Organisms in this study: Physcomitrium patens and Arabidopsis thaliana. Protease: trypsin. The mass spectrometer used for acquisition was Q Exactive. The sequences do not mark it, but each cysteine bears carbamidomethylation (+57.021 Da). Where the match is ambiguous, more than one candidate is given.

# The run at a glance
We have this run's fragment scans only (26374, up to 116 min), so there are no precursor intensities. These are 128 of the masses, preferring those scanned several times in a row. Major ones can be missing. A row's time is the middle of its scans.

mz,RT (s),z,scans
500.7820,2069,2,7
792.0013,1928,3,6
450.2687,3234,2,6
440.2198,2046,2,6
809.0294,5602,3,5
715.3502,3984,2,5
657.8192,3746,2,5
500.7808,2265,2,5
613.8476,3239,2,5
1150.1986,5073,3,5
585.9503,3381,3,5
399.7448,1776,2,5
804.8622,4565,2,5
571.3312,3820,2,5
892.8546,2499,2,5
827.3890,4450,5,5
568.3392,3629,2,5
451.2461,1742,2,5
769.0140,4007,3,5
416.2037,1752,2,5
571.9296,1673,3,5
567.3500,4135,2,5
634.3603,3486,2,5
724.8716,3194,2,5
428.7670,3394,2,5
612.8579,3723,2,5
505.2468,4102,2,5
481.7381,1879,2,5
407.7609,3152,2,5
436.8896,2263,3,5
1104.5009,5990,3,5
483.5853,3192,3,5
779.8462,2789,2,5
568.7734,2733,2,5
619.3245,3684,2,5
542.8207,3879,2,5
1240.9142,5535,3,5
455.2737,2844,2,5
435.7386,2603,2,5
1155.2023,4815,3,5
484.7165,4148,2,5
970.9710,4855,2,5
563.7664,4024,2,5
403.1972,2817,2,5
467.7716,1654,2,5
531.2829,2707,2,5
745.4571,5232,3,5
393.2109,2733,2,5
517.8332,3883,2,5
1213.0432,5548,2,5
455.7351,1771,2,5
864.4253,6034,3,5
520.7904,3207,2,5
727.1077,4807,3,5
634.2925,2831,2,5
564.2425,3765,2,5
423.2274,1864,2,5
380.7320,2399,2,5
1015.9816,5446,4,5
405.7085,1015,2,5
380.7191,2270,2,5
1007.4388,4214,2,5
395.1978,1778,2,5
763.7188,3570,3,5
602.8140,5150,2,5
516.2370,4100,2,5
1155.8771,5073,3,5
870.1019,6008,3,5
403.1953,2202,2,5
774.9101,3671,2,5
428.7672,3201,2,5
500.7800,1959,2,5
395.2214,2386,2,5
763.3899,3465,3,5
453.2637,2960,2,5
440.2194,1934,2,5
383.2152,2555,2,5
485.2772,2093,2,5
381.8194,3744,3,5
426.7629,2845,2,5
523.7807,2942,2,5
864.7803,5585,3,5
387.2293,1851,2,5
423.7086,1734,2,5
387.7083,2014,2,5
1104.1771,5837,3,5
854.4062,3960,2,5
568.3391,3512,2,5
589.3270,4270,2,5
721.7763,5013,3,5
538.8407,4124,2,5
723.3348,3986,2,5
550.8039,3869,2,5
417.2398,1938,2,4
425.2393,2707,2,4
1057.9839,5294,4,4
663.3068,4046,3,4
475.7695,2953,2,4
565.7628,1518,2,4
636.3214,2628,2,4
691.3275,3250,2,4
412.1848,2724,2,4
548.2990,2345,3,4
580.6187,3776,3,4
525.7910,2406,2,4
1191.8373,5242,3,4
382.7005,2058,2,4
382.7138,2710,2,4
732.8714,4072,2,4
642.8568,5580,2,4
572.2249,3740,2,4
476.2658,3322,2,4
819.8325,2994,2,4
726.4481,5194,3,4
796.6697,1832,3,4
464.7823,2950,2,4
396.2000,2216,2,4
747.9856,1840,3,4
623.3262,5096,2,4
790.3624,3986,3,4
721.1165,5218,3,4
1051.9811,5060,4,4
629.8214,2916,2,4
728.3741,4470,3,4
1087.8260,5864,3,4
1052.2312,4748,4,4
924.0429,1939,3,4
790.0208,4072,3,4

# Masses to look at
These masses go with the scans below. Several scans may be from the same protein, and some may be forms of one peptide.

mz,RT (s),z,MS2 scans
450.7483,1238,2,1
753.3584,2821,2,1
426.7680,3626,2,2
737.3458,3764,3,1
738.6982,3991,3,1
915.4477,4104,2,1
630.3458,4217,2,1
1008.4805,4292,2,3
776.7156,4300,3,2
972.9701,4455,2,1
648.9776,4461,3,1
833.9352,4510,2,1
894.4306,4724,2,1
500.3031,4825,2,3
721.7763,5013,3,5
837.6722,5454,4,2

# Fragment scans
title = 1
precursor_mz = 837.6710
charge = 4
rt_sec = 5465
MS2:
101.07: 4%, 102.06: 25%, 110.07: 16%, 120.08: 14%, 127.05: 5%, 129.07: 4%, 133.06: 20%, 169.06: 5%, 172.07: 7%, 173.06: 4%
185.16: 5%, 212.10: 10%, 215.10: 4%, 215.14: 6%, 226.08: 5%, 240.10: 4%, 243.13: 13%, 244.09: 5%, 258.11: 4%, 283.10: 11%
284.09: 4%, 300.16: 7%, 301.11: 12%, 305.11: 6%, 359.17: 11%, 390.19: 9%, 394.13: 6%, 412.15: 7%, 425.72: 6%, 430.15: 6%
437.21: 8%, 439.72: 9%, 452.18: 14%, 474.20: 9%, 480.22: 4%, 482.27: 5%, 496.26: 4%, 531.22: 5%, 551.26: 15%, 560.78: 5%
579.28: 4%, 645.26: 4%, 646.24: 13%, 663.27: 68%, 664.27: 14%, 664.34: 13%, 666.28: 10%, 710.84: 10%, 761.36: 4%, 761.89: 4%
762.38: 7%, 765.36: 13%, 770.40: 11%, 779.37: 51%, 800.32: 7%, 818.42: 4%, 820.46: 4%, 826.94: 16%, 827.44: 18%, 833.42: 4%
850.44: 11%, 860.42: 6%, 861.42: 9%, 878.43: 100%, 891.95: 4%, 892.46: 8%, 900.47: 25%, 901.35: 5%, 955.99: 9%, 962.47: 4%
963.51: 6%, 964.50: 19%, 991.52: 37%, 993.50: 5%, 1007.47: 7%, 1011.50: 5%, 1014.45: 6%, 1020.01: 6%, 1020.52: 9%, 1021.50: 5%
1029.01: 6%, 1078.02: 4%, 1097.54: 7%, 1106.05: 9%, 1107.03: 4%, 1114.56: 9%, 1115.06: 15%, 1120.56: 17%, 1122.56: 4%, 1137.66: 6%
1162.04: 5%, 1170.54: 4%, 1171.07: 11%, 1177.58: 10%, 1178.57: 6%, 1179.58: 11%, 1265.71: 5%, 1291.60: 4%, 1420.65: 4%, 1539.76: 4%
Annotated peaks: no ion series assigned
Ranking: unassigned

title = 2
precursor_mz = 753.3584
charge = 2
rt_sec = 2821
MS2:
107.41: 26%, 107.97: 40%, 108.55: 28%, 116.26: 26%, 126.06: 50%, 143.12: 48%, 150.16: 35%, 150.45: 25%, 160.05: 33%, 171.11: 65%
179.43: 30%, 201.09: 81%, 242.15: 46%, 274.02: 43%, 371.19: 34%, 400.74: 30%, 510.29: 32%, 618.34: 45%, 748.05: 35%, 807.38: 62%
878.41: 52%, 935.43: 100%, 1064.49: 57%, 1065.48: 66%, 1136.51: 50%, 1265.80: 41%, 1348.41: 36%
Annotated peaks:
m/z 807.38: y7
m/z 878.41: y8 +A
m/z 935.43: y9 +G
m/z 1064.49: y10 +E
m/z 171.11: b2 +GI
m/z 242.15: b3 +A
m/z 371.19: b4 +E
m/z 143.12: a2
m/z 1065.48: y10 isotope
Ranking:
1. GIAEAEGATTAETER 99%
Protein: Protein kinase domain-containing protein (At1g10850, A0A178WAS3)

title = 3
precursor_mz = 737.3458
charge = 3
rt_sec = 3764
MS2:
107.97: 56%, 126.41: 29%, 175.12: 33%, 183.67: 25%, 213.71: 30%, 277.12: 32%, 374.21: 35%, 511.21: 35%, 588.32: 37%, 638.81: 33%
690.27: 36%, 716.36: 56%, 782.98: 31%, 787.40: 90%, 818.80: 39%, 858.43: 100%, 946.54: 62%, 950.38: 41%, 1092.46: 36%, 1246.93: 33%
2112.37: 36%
Annotated peaks:
m/z 175.12: y1 +R
m/z 374.21: y3 +AQ
m/z 588.32: y5 +DV
m/z 716.36: y6 +Q
m/z 787.40: y7 +A
m/z 858.43: y8 +A
m/z 690.27: b6
m/z 950.38: b8 +PY
m/z 511.21: b9(2+) +A
m/z 1092.46: b10 +A
Ranking:
1. DRDESSPYAAM[Oxidation]LAAQDVAQR 99%
Protein: Small ribosomal subunit protein uS11z (RPS14A, Q9SIH0) (or a close relative)

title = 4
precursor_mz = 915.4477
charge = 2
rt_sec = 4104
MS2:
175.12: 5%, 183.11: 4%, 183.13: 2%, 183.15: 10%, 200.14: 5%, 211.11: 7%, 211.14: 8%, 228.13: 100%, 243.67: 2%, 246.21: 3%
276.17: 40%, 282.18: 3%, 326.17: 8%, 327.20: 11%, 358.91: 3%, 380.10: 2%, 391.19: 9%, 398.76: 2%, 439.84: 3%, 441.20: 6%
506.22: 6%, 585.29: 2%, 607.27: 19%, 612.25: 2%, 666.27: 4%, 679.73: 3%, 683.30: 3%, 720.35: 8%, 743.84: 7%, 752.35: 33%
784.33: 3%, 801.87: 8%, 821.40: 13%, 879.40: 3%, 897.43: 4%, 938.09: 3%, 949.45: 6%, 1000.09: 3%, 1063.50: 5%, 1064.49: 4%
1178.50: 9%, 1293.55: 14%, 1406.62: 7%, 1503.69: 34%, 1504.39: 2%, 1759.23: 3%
Annotated peaks:
m/z 175.12: y1 +R
m/z 276.17: y2 +T
m/z 391.19: y3 +D
m/z 506.22: y4 +D
m/z 607.27: y5 +T
m/z 720.35: y6 +I
m/z 821.40: y7 +T
m/z 949.45: y8 +Q
m/z 1063.50: y9 +N
m/z 1293.55: y11 +DD
m/z 1406.62: y12 +L
m/z 1503.69: y13 +P
m/z 752.35: y13(2+)
m/z 801.87: y14(2+) +V
m/z 228.13: b2 +LN
m/z 327.20: b3 +V
m/z 743.84: y13-NH3(2+)
m/z 211.11: b2-NH3
m/z 200.14: a2
m/z 183.15: int(PL-CO)
m/z 211.14: int(PL)
m/z 326.17: int(PLD)
m/z 441.20: int(PLDD)
m/z 683.30: int(PLDDNQ)
Ranking:
1. LNVPLDDNQTITDDTR 99%
Protein: Phosphoglycerate kinase 1, chloroplastic (PGK1, Q9LD57)

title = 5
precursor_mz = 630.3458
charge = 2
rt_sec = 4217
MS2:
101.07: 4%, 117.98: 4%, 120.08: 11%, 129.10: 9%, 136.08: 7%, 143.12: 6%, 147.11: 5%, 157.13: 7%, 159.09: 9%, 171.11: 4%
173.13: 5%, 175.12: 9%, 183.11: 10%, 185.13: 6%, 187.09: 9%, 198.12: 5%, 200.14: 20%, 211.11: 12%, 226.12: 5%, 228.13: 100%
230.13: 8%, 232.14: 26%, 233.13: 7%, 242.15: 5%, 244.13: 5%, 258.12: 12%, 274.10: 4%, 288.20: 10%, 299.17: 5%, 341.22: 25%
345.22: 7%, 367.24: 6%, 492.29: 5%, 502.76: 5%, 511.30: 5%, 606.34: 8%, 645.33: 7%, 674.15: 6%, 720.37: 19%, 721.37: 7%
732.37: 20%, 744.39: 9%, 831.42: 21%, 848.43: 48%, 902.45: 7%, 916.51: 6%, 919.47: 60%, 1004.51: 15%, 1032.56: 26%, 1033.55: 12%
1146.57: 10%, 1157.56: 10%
Annotated peaks:
m/z 175.12: y1 +R
m/z 232.14: y2 +G
m/z 345.22: y3 +L
m/z 492.29: y4 +F
m/z 606.34: y5 +N
m/z 720.37: y6 +N
m/z 848.43: y7 +Q
m/z 919.47: y8 +A
m/z 1032.56: y9 +L
m/z 228.13: b2 +IN
m/z 341.22: b3 +L
m/z 831.42: y7-NH3
m/z 902.45: y8-NH3
m/z 211.11: b2-NH3
m/z 200.14: a2
m/z 143.12: int(LG-CO)
m/z 157.13: int(LA-CO)
m/z 171.11: int(LG)
m/z 185.13: int(LA)
m/z 299.17: int(NLA)
m/z 101.07: imm(Q)
m/z 120.08: imm(F)
Ranking:
1. INLAQNNFLGR 99%
Protein: Probable inactive receptor kinase At5g16590 (At5g16590, Q9FMD7)

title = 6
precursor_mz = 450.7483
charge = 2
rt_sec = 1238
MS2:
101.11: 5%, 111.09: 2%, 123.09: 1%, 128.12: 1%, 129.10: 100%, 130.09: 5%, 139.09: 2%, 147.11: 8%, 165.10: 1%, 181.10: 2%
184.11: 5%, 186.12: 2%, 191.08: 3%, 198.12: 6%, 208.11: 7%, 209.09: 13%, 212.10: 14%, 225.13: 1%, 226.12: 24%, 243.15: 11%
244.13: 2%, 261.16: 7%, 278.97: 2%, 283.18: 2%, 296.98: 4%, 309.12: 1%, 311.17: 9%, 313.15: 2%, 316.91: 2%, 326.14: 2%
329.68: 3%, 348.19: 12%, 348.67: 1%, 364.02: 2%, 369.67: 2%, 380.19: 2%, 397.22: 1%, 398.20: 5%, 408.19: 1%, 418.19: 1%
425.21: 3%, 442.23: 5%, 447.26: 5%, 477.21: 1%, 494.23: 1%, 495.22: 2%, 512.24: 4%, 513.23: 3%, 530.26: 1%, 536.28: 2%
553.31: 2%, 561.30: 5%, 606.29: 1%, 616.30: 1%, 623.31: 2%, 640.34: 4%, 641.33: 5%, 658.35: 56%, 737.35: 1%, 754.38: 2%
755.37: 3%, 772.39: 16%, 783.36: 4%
Annotated peaks:
m/z 147.11: y1 +K
m/z 261.16: y2 +N
m/z 348.19: y3 +S
m/z 447.26: y4 +V
m/z 561.30: y5 +N
m/z 658.35: y6 +P
m/z 329.68: y6(2+)
m/z 772.39: y7 +N
m/z 243.15: b2 +KN
m/z 553.31: b5 +PNV
m/z 640.34: b6 +S
m/z 754.38: b7 +N
m/z 129.10: y1-H2O
m/z 130.09: y1-NH3
m/z 244.13: y2-NH3
m/z 641.33: y6-NH3
m/z 755.37: y7-NH3
m/z 225.13: b2-H2O
m/z 226.12: b2-NH3
m/z 536.28: b5-NH3
m/z 623.31: b6-NH3
m/z 737.35: b7-NH3
m/z 101.11: a1
m/z 442.23: precursor-NH3(2+)
m/z 184.11: int(NP-CO)
m/z 212.10: int(NP)
m/z 311.17: int(PNV)
m/z 326.14: int(NPN)
m/z 398.20: int(PNVS)
m/z 425.21: int(NPNV)
m/z 512.24: int(PNVSN)
Ranking:
1. KNPNVSNK 99%
Protein: Peptidase A1 domain-containing protein (AXX17_At3g46910, A0A178VK55)

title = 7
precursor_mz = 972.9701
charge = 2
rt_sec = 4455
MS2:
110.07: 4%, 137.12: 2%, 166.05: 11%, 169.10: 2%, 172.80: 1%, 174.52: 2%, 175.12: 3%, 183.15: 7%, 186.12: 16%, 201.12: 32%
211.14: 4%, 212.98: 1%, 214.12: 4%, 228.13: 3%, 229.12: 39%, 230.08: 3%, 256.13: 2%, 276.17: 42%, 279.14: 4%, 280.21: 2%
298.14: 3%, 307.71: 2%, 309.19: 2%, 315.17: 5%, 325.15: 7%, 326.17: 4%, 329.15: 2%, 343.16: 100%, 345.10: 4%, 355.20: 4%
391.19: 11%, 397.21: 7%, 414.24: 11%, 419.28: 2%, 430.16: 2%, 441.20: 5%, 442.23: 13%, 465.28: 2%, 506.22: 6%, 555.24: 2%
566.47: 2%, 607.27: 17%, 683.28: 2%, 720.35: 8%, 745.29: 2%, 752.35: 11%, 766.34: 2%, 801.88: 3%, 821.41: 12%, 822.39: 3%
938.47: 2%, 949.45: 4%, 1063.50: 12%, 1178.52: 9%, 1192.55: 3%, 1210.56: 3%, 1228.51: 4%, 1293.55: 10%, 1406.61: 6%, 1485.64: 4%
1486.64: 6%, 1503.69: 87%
Against scan 4, the neutral mass is about 115.04 Da heavier. Shared peaks include scan 4's y6, y7, y8, y9, y11, y13, y13(2+) and y14(2+).
Annotated peaks:
m/z 175.12: y1 +R
m/z 276.17: y2 +T
m/z 391.19: y3 +D
m/z 506.22: y4 +D
m/z 607.27: y5 +T
m/z 720.35: y6 +I
m/z 821.41: y7 +T
m/z 949.45: y8 +Q
m/z 1063.50: y9 +N
m/z 1178.52: y10 +D
m/z 1293.55: y11 +D
m/z 1503.69: y13 +PL
m/z 752.35: y13(2+)
m/z 801.88: y14(2+) +V
m/z 229.12: b2 +DL
m/z 343.16: b3 +N
m/z 442.23: b4 +V
m/z 325.15: b3-H2O
m/z 201.12: a2
m/z 315.17: a3
m/z 414.24: a4
m/z 183.15: int(PL-CO)
m/z 186.12: int(NV-CO)
m/z 211.14: int(PL)
m/z 214.12: int(NV)
m/z 228.13: int(LN)
m/z 230.08: int(DN)
m/z 326.17: int(PLD)
m/z 345.10: int(DDN)
m/z 441.20: int(PLDD)
m/z 555.24: int(PLDDN)
Ranking:
1. DLNVPLDDNQTITDDTR 90%
Protein: Phosphoglycerate kinase 1, chloroplastic (PGK1, Q9LD57)

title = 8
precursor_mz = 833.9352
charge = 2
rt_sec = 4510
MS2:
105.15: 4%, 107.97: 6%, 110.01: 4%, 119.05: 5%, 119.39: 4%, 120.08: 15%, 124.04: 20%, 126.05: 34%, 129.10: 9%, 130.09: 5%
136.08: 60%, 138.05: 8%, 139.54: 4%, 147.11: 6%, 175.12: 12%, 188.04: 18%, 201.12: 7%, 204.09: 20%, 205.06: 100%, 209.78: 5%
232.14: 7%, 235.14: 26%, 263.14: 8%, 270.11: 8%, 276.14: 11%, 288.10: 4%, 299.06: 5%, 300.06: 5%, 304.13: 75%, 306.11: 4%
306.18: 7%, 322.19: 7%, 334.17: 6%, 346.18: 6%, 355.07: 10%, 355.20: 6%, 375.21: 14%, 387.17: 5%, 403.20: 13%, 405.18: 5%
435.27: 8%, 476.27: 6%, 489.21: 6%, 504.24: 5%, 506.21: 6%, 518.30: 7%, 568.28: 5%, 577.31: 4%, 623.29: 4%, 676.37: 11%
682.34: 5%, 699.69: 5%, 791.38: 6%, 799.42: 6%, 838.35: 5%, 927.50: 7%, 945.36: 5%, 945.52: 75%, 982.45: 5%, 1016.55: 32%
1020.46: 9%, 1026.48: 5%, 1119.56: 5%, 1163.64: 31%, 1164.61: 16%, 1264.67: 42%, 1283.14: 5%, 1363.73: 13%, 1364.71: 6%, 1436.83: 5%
Annotated peaks:
m/z 147.11: y1 +K
m/z 476.27: y4 +TEV
m/z 577.31: y5 +T
m/z 945.52: y9
m/z 1016.55: y10 +A
m/z 1163.64: y11 +F
m/z 1264.67: y12 +T
m/z 1363.73: y13 +V
m/z 205.06: b2 +GM[Oxidation]
m/z 304.13: b3 +V
m/z 403.20: b4 +V
m/z 504.24: b5 +T
m/z 129.10: y1-H2O
m/z 130.09: y1-NH3
m/z 927.50: y9-H2O
m/z 276.14: a3
m/z 375.21: a4
m/z 201.12: int(VT)
m/z 346.18: int(M[Oxidation]VV)
m/z 120.08: imm(F)
Ranking:
1. GM[Oxidation]VVTFAPTGLTTEVK 90%
Protein: Elongation factor 1-alpha 1 (A1, P0DH99)

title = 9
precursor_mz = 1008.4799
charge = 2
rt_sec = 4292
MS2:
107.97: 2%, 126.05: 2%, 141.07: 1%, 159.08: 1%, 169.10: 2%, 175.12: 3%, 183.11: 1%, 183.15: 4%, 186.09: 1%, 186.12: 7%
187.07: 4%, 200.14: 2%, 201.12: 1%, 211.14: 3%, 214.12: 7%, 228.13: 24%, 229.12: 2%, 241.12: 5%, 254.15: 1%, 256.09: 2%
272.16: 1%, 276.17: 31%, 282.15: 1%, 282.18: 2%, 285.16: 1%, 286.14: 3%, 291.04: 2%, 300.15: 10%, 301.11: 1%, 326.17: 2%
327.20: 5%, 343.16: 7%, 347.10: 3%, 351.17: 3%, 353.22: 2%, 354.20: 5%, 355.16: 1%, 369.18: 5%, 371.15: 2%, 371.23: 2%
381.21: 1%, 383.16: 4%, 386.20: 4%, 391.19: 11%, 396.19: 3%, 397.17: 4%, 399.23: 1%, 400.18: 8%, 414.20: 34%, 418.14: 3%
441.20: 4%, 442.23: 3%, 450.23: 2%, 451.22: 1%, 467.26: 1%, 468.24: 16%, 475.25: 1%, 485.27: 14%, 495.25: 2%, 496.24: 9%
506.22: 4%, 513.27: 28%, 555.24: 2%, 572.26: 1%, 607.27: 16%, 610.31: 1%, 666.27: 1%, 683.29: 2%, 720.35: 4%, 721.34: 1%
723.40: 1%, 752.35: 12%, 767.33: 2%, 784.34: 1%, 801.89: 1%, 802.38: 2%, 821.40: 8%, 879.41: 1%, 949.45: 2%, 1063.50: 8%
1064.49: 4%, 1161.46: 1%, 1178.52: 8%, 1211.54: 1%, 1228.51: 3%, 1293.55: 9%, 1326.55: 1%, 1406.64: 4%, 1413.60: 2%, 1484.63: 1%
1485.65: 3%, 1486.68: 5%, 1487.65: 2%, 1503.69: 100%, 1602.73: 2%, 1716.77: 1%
Against scan 7, the neutral mass is about 71.02 Da heavier. Recurring here: scan 7's y7, y8, y9, y10, y11, y13, y13(2+) and y14(2+).
Annotated peaks:
m/z 175.12: y1 +R
m/z 276.17: y2 +T
m/z 391.19: y3 +D
m/z 506.22: y4 +D
m/z 607.27: y5 +T
m/z 720.35: y6 +I
m/z 821.40: y7 +T
m/z 949.45: y8 +Q
m/z 1063.50: y9 +N
m/z 1178.52: y10 +D
m/z 1293.55: y11 +D
m/z 1406.64: y12 +L
m/z 1503.69: y13 +P
m/z 752.35: y13(2+)
m/z 801.89: y14(2+) +V
m/z 187.07: b2 +AD
m/z 300.15: b3 +L
m/z 414.20: b4 +N
m/z 513.27: b5 +V
m/z 610.31: b6 +P
m/z 723.40: b7 +L
m/z 1486.68: y13-NH3
m/z 282.15: b3-H2O
m/z 396.19: b4-H2O
m/z 397.17: b4-NH3
m/z 495.25: b5-H2O
m/z 496.24: b5-NH3
m/z 159.08: a2
m/z 272.16: a3
m/z 386.20: a4
m/z 485.27: a5
m/z 183.15: int(PL-CO)
m/z 186.12: int(NV-CO)
m/z 200.14: int(LN-CO)
m/z 201.12: int(DL-CO)
m/z 211.14: int(PL)
m/z 214.12: int(NV)
m/z 228.13: int(LN)
m/z 229.12: int(DL)
m/z 326.17: int(PLD)
m/z 327.20: int(LNV)
m/z 343.16: int(DLN)
m/z 441.20: int(PLDD)
m/z 442.23: int(DLNV)
m/z 555.24: int(PLDDN)
m/z 802.38: y14(2+) isotope
Ranking:
1. ADLNVPLDDNQTITDDTR 99%
Protein: Phosphoglycerate kinase 1, chloroplastic (PGK1, Q9LD57)

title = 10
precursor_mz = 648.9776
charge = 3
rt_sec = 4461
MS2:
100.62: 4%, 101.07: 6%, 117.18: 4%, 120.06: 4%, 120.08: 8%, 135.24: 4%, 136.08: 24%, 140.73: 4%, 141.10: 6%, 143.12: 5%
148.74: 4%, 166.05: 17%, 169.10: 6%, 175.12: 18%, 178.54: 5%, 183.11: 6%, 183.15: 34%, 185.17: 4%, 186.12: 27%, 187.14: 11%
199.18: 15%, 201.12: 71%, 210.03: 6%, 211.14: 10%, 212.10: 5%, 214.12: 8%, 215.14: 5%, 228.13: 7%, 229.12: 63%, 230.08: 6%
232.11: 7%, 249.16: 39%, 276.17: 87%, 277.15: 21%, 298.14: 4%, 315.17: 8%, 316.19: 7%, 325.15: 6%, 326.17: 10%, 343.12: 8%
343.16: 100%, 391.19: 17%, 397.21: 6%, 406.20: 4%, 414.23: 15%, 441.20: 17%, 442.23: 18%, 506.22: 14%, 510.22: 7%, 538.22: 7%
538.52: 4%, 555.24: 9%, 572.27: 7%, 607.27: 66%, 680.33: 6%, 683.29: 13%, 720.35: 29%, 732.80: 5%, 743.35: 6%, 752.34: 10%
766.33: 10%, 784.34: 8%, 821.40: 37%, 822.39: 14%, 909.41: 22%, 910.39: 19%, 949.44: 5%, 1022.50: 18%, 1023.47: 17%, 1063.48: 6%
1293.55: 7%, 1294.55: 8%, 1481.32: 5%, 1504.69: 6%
Same neutral mass as scan 7, in a different charge state and at about the same time. Recurring here: scan 7's y2, y3, y4, y5, y6, y7, y11 and y13(2+).
Annotated peaks:
m/z 175.12: y1 +R
m/z 276.17: y2 +T
m/z 391.19: y3 +D
m/z 506.22: y4 +D
m/z 607.27: y5 +T
m/z 720.35: y6 +I
m/z 821.40: y7 +T
m/z 1293.55: y11
m/z 752.34: y13(2+) +PL
m/z 229.12: b2 +DL
m/z 343.16: b3 +N
m/z 442.23: b4 +V
m/z 743.35: y13-H2O(2+)
m/z 325.15: b3-H2O
m/z 201.12: a2
m/z 315.17: a3
m/z 414.23: a4
m/z 183.15: int(PL-CO)
m/z 186.12: int(NV-CO)
m/z 187.14: int(TI-CO)
m/z 211.14: int(PL)
m/z 214.12: int(NV)
m/z 215.14: int(TI)
m/z 228.13: int(LN)
m/z 230.08: int(DN)
m/z 316.19: int(TIT)
m/z 326.17: int(PLD)
m/z 441.20: int(PLDD)
m/z 555.24: int(PLDDN)
m/z 683.29: int(PLDDNQ)
m/z 101.07: imm(Q)
m/z 1294.55: y11 isotope
Ranking:
1. DLNVPLDDNQTITDDTR 99%
Protein: Phosphoglycerate kinase 1, chloroplastic (PGK1, Q9LD57)

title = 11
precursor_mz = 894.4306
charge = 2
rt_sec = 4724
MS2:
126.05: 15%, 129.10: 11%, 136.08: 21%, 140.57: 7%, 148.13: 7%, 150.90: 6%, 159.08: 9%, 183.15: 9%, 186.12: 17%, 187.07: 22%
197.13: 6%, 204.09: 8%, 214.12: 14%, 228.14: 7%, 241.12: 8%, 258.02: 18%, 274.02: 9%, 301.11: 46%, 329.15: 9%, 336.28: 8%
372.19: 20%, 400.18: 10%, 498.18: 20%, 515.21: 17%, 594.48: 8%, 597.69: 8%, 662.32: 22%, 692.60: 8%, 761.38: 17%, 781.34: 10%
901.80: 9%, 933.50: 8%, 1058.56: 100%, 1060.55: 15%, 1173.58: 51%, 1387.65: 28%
Annotated peaks:
m/z 662.32: y5
m/z 761.38: y6 +V
m/z 1058.56: y9 +PSL
m/z 1173.58: y10 +D
m/z 187.07: b2 +GE
m/z 301.11: b3 +N
m/z 400.18: b4 +V
m/z 515.21: b5 +D
m/z 498.18: b5-NH3
m/z 159.08: a2
m/z 372.19: a4
m/z 186.12: int(NV-CO)
m/z 214.12: int(NV)
m/z 329.15: int(NVD)
Ranking:
1. GENVDVDPSLVFENPR as its M+1 isotope 99%
Protein: Leucine-rich repeat extensin-like protein 5 (LRX5, Q9SN46)

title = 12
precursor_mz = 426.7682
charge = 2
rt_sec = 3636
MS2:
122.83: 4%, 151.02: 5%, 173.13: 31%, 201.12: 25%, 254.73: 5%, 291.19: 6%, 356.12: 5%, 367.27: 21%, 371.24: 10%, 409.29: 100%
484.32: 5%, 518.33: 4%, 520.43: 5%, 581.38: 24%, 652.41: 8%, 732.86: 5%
Annotated peaks:
m/z 371.24: y3 +VPR
m/z 484.32: y4 +L
m/z 291.19: y5(2+) +P
m/z 652.41: y6 +A
m/z 201.12: b2 +SL
m/z 581.38: b6
m/z 173.13: a2
Ranking:
1. SLAPLVPR 99%
Protein: Phosphoglycerate kinase 1, chloroplastic (PGK1, Q9LD57) (or a close relative)

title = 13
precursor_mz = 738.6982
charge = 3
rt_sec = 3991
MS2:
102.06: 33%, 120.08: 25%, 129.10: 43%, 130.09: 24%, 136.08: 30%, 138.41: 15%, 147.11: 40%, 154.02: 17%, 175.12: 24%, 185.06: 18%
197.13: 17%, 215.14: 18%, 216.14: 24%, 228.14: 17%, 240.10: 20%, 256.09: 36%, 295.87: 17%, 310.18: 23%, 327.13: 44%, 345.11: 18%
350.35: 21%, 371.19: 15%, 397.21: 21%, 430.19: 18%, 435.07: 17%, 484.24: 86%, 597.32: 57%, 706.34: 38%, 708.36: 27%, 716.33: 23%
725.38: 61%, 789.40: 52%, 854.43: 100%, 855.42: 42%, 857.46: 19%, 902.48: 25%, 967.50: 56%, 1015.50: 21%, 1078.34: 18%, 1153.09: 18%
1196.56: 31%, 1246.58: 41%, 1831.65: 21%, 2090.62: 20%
Annotated peaks:
m/z 147.11: y1 +K
m/z 310.18: y2 +Y
m/z 397.21: y3 +S
m/z 484.24: y4 +S
m/z 597.32: y5 +I
m/z 725.38: y6 +Q
m/z 854.43: y7 +E
m/z 967.50: y8 +I
m/z 1196.56: y10 +NN[Deamidated]
m/z 216.14: b2 +SK
m/z 789.40: b7
m/z 902.48: b8 +I
m/z 1246.58: b11 +DNN[Deamidated]
m/z 129.10: y1-H2O
m/z 130.09: y1-NH3
m/z 708.36: y6-NH3
m/z 197.13: int(LT-H2O)
m/z 215.14: int(LT)
m/z 102.06: imm(E)
m/z 136.08: imm(Y)
Ranking:
1. SKELTTEIDNN[Deamidated]IEQISSYK as its M+1 isotope 60%
2. SKELTTEIDN[Deamidated]NIEQISSYK as its M+1 isotope 25%
Protein: Keratin, type I cytoskeletal 10 (KRT10, P13645, Homo sapiens) (or a close relative), a common contaminant

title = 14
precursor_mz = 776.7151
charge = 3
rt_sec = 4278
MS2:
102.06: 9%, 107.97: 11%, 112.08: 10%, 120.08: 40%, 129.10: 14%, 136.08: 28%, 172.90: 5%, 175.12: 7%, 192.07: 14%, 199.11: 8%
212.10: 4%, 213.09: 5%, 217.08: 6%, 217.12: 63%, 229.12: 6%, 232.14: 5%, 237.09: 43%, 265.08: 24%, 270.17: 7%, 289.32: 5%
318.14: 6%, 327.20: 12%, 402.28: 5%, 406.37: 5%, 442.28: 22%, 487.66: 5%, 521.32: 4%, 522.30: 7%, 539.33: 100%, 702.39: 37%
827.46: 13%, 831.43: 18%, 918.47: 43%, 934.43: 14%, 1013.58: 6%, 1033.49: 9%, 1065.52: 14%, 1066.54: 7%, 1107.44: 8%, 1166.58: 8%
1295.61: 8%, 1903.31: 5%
Annotated peaks:
m/z 175.12: y1 +R
m/z 232.14: y2 +G
m/z 442.28: y4 +PL
m/z 539.33: y5 +P
m/z 270.17: y5(2+)
m/z 702.39: y6 +Y
m/z 831.43: y7 +E
m/z 918.47: y8 +S
m/z 1065.52: y9 +F
m/z 1166.58: y10 +T
m/z 1295.61: y11 +E
m/z 265.08: b2 +M[Dioxidation]T
m/z 934.43: b8
m/z 1033.49: b9 +V
m/z 522.30: y5-NH3
m/z 237.09: a2
m/z 199.11: int(TP)
m/z 217.08: int(SE)
m/z 229.12: int(VE)
m/z 327.20: int(PTK)
m/z 102.06: imm(E)
m/z 120.08: imm(F)
m/z 136.08: imm(Y)
Ranking:
1. M[Dioxidation]TPTKPM[Oxidation]VVETFSEYPPLGR 75%
2. M[Dioxidation]TPTKP[Oxidation]MVVETFSEYPPLGR 5%
3. M[Dioxidation]TP[Oxidation]TKPMVVETFSEYPPLGR 5%
These differ only in where the modification sits.
Protein: Elongation factor 1-alpha 1 (A1, P0DH99)

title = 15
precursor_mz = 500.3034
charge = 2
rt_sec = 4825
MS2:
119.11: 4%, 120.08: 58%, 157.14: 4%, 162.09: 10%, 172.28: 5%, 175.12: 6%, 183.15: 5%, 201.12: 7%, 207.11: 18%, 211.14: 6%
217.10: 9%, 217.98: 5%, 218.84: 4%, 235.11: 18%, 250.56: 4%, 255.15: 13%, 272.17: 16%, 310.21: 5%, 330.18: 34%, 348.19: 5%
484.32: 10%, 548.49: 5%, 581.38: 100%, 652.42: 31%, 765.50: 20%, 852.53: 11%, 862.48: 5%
Relative to scan 12, the neutral mass is about 147.07 Da heavier. The peaks in common include scan 12's y4 and y6. Shifted by that mass: scan 12's b2 to 348.19 (b3 here).
Annotated peaks:
m/z 175.12: y1 +R
m/z 272.17: y2 +P
m/z 484.32: y4 +LV
m/z 581.38: y5 +P
m/z 652.42: y6 +A
m/z 765.50: y7 +L
m/z 852.53: y8 +S
m/z 235.11: b2 +FS
m/z 348.19: b3 +L
m/z 255.15: y2-NH3
m/z 217.10: b2-H2O
m/z 330.18: b3-H2O
m/z 207.11: a2
m/z 183.15: int(PL-CO)
m/z 201.12: int(SL)
m/z 211.14: int(PL)
m/z 310.21: int(PLV)
m/z 120.08: imm(F)
Ranking:
1. FSLAPLVPR 99%
Protein: Phosphoglycerate kinase 1, chloroplastic (PGK1, Q9LD57) (or a close relative)

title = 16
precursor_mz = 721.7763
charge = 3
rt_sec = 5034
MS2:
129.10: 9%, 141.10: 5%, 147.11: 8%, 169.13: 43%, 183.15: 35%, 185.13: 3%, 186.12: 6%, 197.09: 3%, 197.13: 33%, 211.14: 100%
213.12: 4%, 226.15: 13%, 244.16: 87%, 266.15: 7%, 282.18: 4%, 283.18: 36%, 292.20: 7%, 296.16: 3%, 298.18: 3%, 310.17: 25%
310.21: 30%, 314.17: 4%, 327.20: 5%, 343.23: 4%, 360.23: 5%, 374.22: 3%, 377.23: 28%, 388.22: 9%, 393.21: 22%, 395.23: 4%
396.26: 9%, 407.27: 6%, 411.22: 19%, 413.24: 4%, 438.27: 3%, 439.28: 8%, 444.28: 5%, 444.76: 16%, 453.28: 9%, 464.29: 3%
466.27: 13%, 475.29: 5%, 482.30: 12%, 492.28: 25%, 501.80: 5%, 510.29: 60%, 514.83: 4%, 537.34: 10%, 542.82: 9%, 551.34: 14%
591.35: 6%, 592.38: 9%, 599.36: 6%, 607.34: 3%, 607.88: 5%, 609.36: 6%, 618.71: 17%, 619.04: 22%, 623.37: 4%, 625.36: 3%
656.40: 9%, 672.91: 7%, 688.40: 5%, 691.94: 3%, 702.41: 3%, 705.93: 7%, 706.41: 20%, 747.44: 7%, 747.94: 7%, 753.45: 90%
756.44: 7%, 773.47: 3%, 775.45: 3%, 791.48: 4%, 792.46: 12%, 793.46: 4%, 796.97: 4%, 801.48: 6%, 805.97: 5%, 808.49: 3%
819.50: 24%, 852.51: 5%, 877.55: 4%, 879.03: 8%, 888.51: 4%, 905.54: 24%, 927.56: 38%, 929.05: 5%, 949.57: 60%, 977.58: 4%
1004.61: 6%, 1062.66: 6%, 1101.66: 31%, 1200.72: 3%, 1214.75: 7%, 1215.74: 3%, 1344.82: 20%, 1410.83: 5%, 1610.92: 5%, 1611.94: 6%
Annotated peaks: no ion series assigned
Ranking: unidentified

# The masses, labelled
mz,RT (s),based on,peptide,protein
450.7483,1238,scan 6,KNPNVSNK,Peptidase A1 domain-containing protein (A0A178VK55)
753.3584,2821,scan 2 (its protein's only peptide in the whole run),GIAEAEGATTAETER,Protein kinase domain-containing protein (A0A178WAS3) (rests on one peptide)
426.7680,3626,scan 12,SLAPLVPR,PGK1 (or a close relative)
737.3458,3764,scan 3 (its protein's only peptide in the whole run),DRDESSPYAAM[Oxidation]LAAQDVAQR,RPS14A (or a close relative) (rests on one peptide)
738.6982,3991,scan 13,SKELTTEIDNN[Deamidated]IEQISSYK as its M+1 isotope (uncertain),"KRT10 of Homo sapiens (or a close relative), a contaminant"
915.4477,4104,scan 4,LNVPLDDNQTITDDTR,PGK1
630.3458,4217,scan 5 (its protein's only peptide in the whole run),INLAQNNFLGR,At5g16590 (rests on one peptide)
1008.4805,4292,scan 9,ADLNVPLDDNQTITDDTR,PGK1
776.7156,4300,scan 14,M[Dioxidation]TPTKPM[Oxidation]VVETFSEYPPLGR (site uncertain),A1
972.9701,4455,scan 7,DLNVPLDDNQTITDDTR,PGK1
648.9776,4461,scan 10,DLNVPLDDNQTITDDTR,PGK1
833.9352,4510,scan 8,GM[Oxidation]VVTFAPTGLTTEVK,A1
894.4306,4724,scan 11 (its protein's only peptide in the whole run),GENVDVDPSLVFENPR as its M+1 isotope,LRX5 (rests on one peptide)
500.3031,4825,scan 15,FSLAPLVPR,PGK1 (or a close relative)
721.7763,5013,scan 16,unknown,-
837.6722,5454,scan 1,unknown,-

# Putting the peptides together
- Scans 4, 7, 9, 10, 12 and 15: 5 peptides of Phosphoglycerate kinase 1, chloroplastic (PGK1, Q9LD57). These scans cover residues 99-116 and 150-158 of its 481 residues. 2 of the peptides could also come from a close relative.
- Scans 8 and 14: 2 peptides of Elongation factor 1-alpha 1 (A1, P0DH99). These scans cover residues 263-278 and 392-411 of its 449 residues.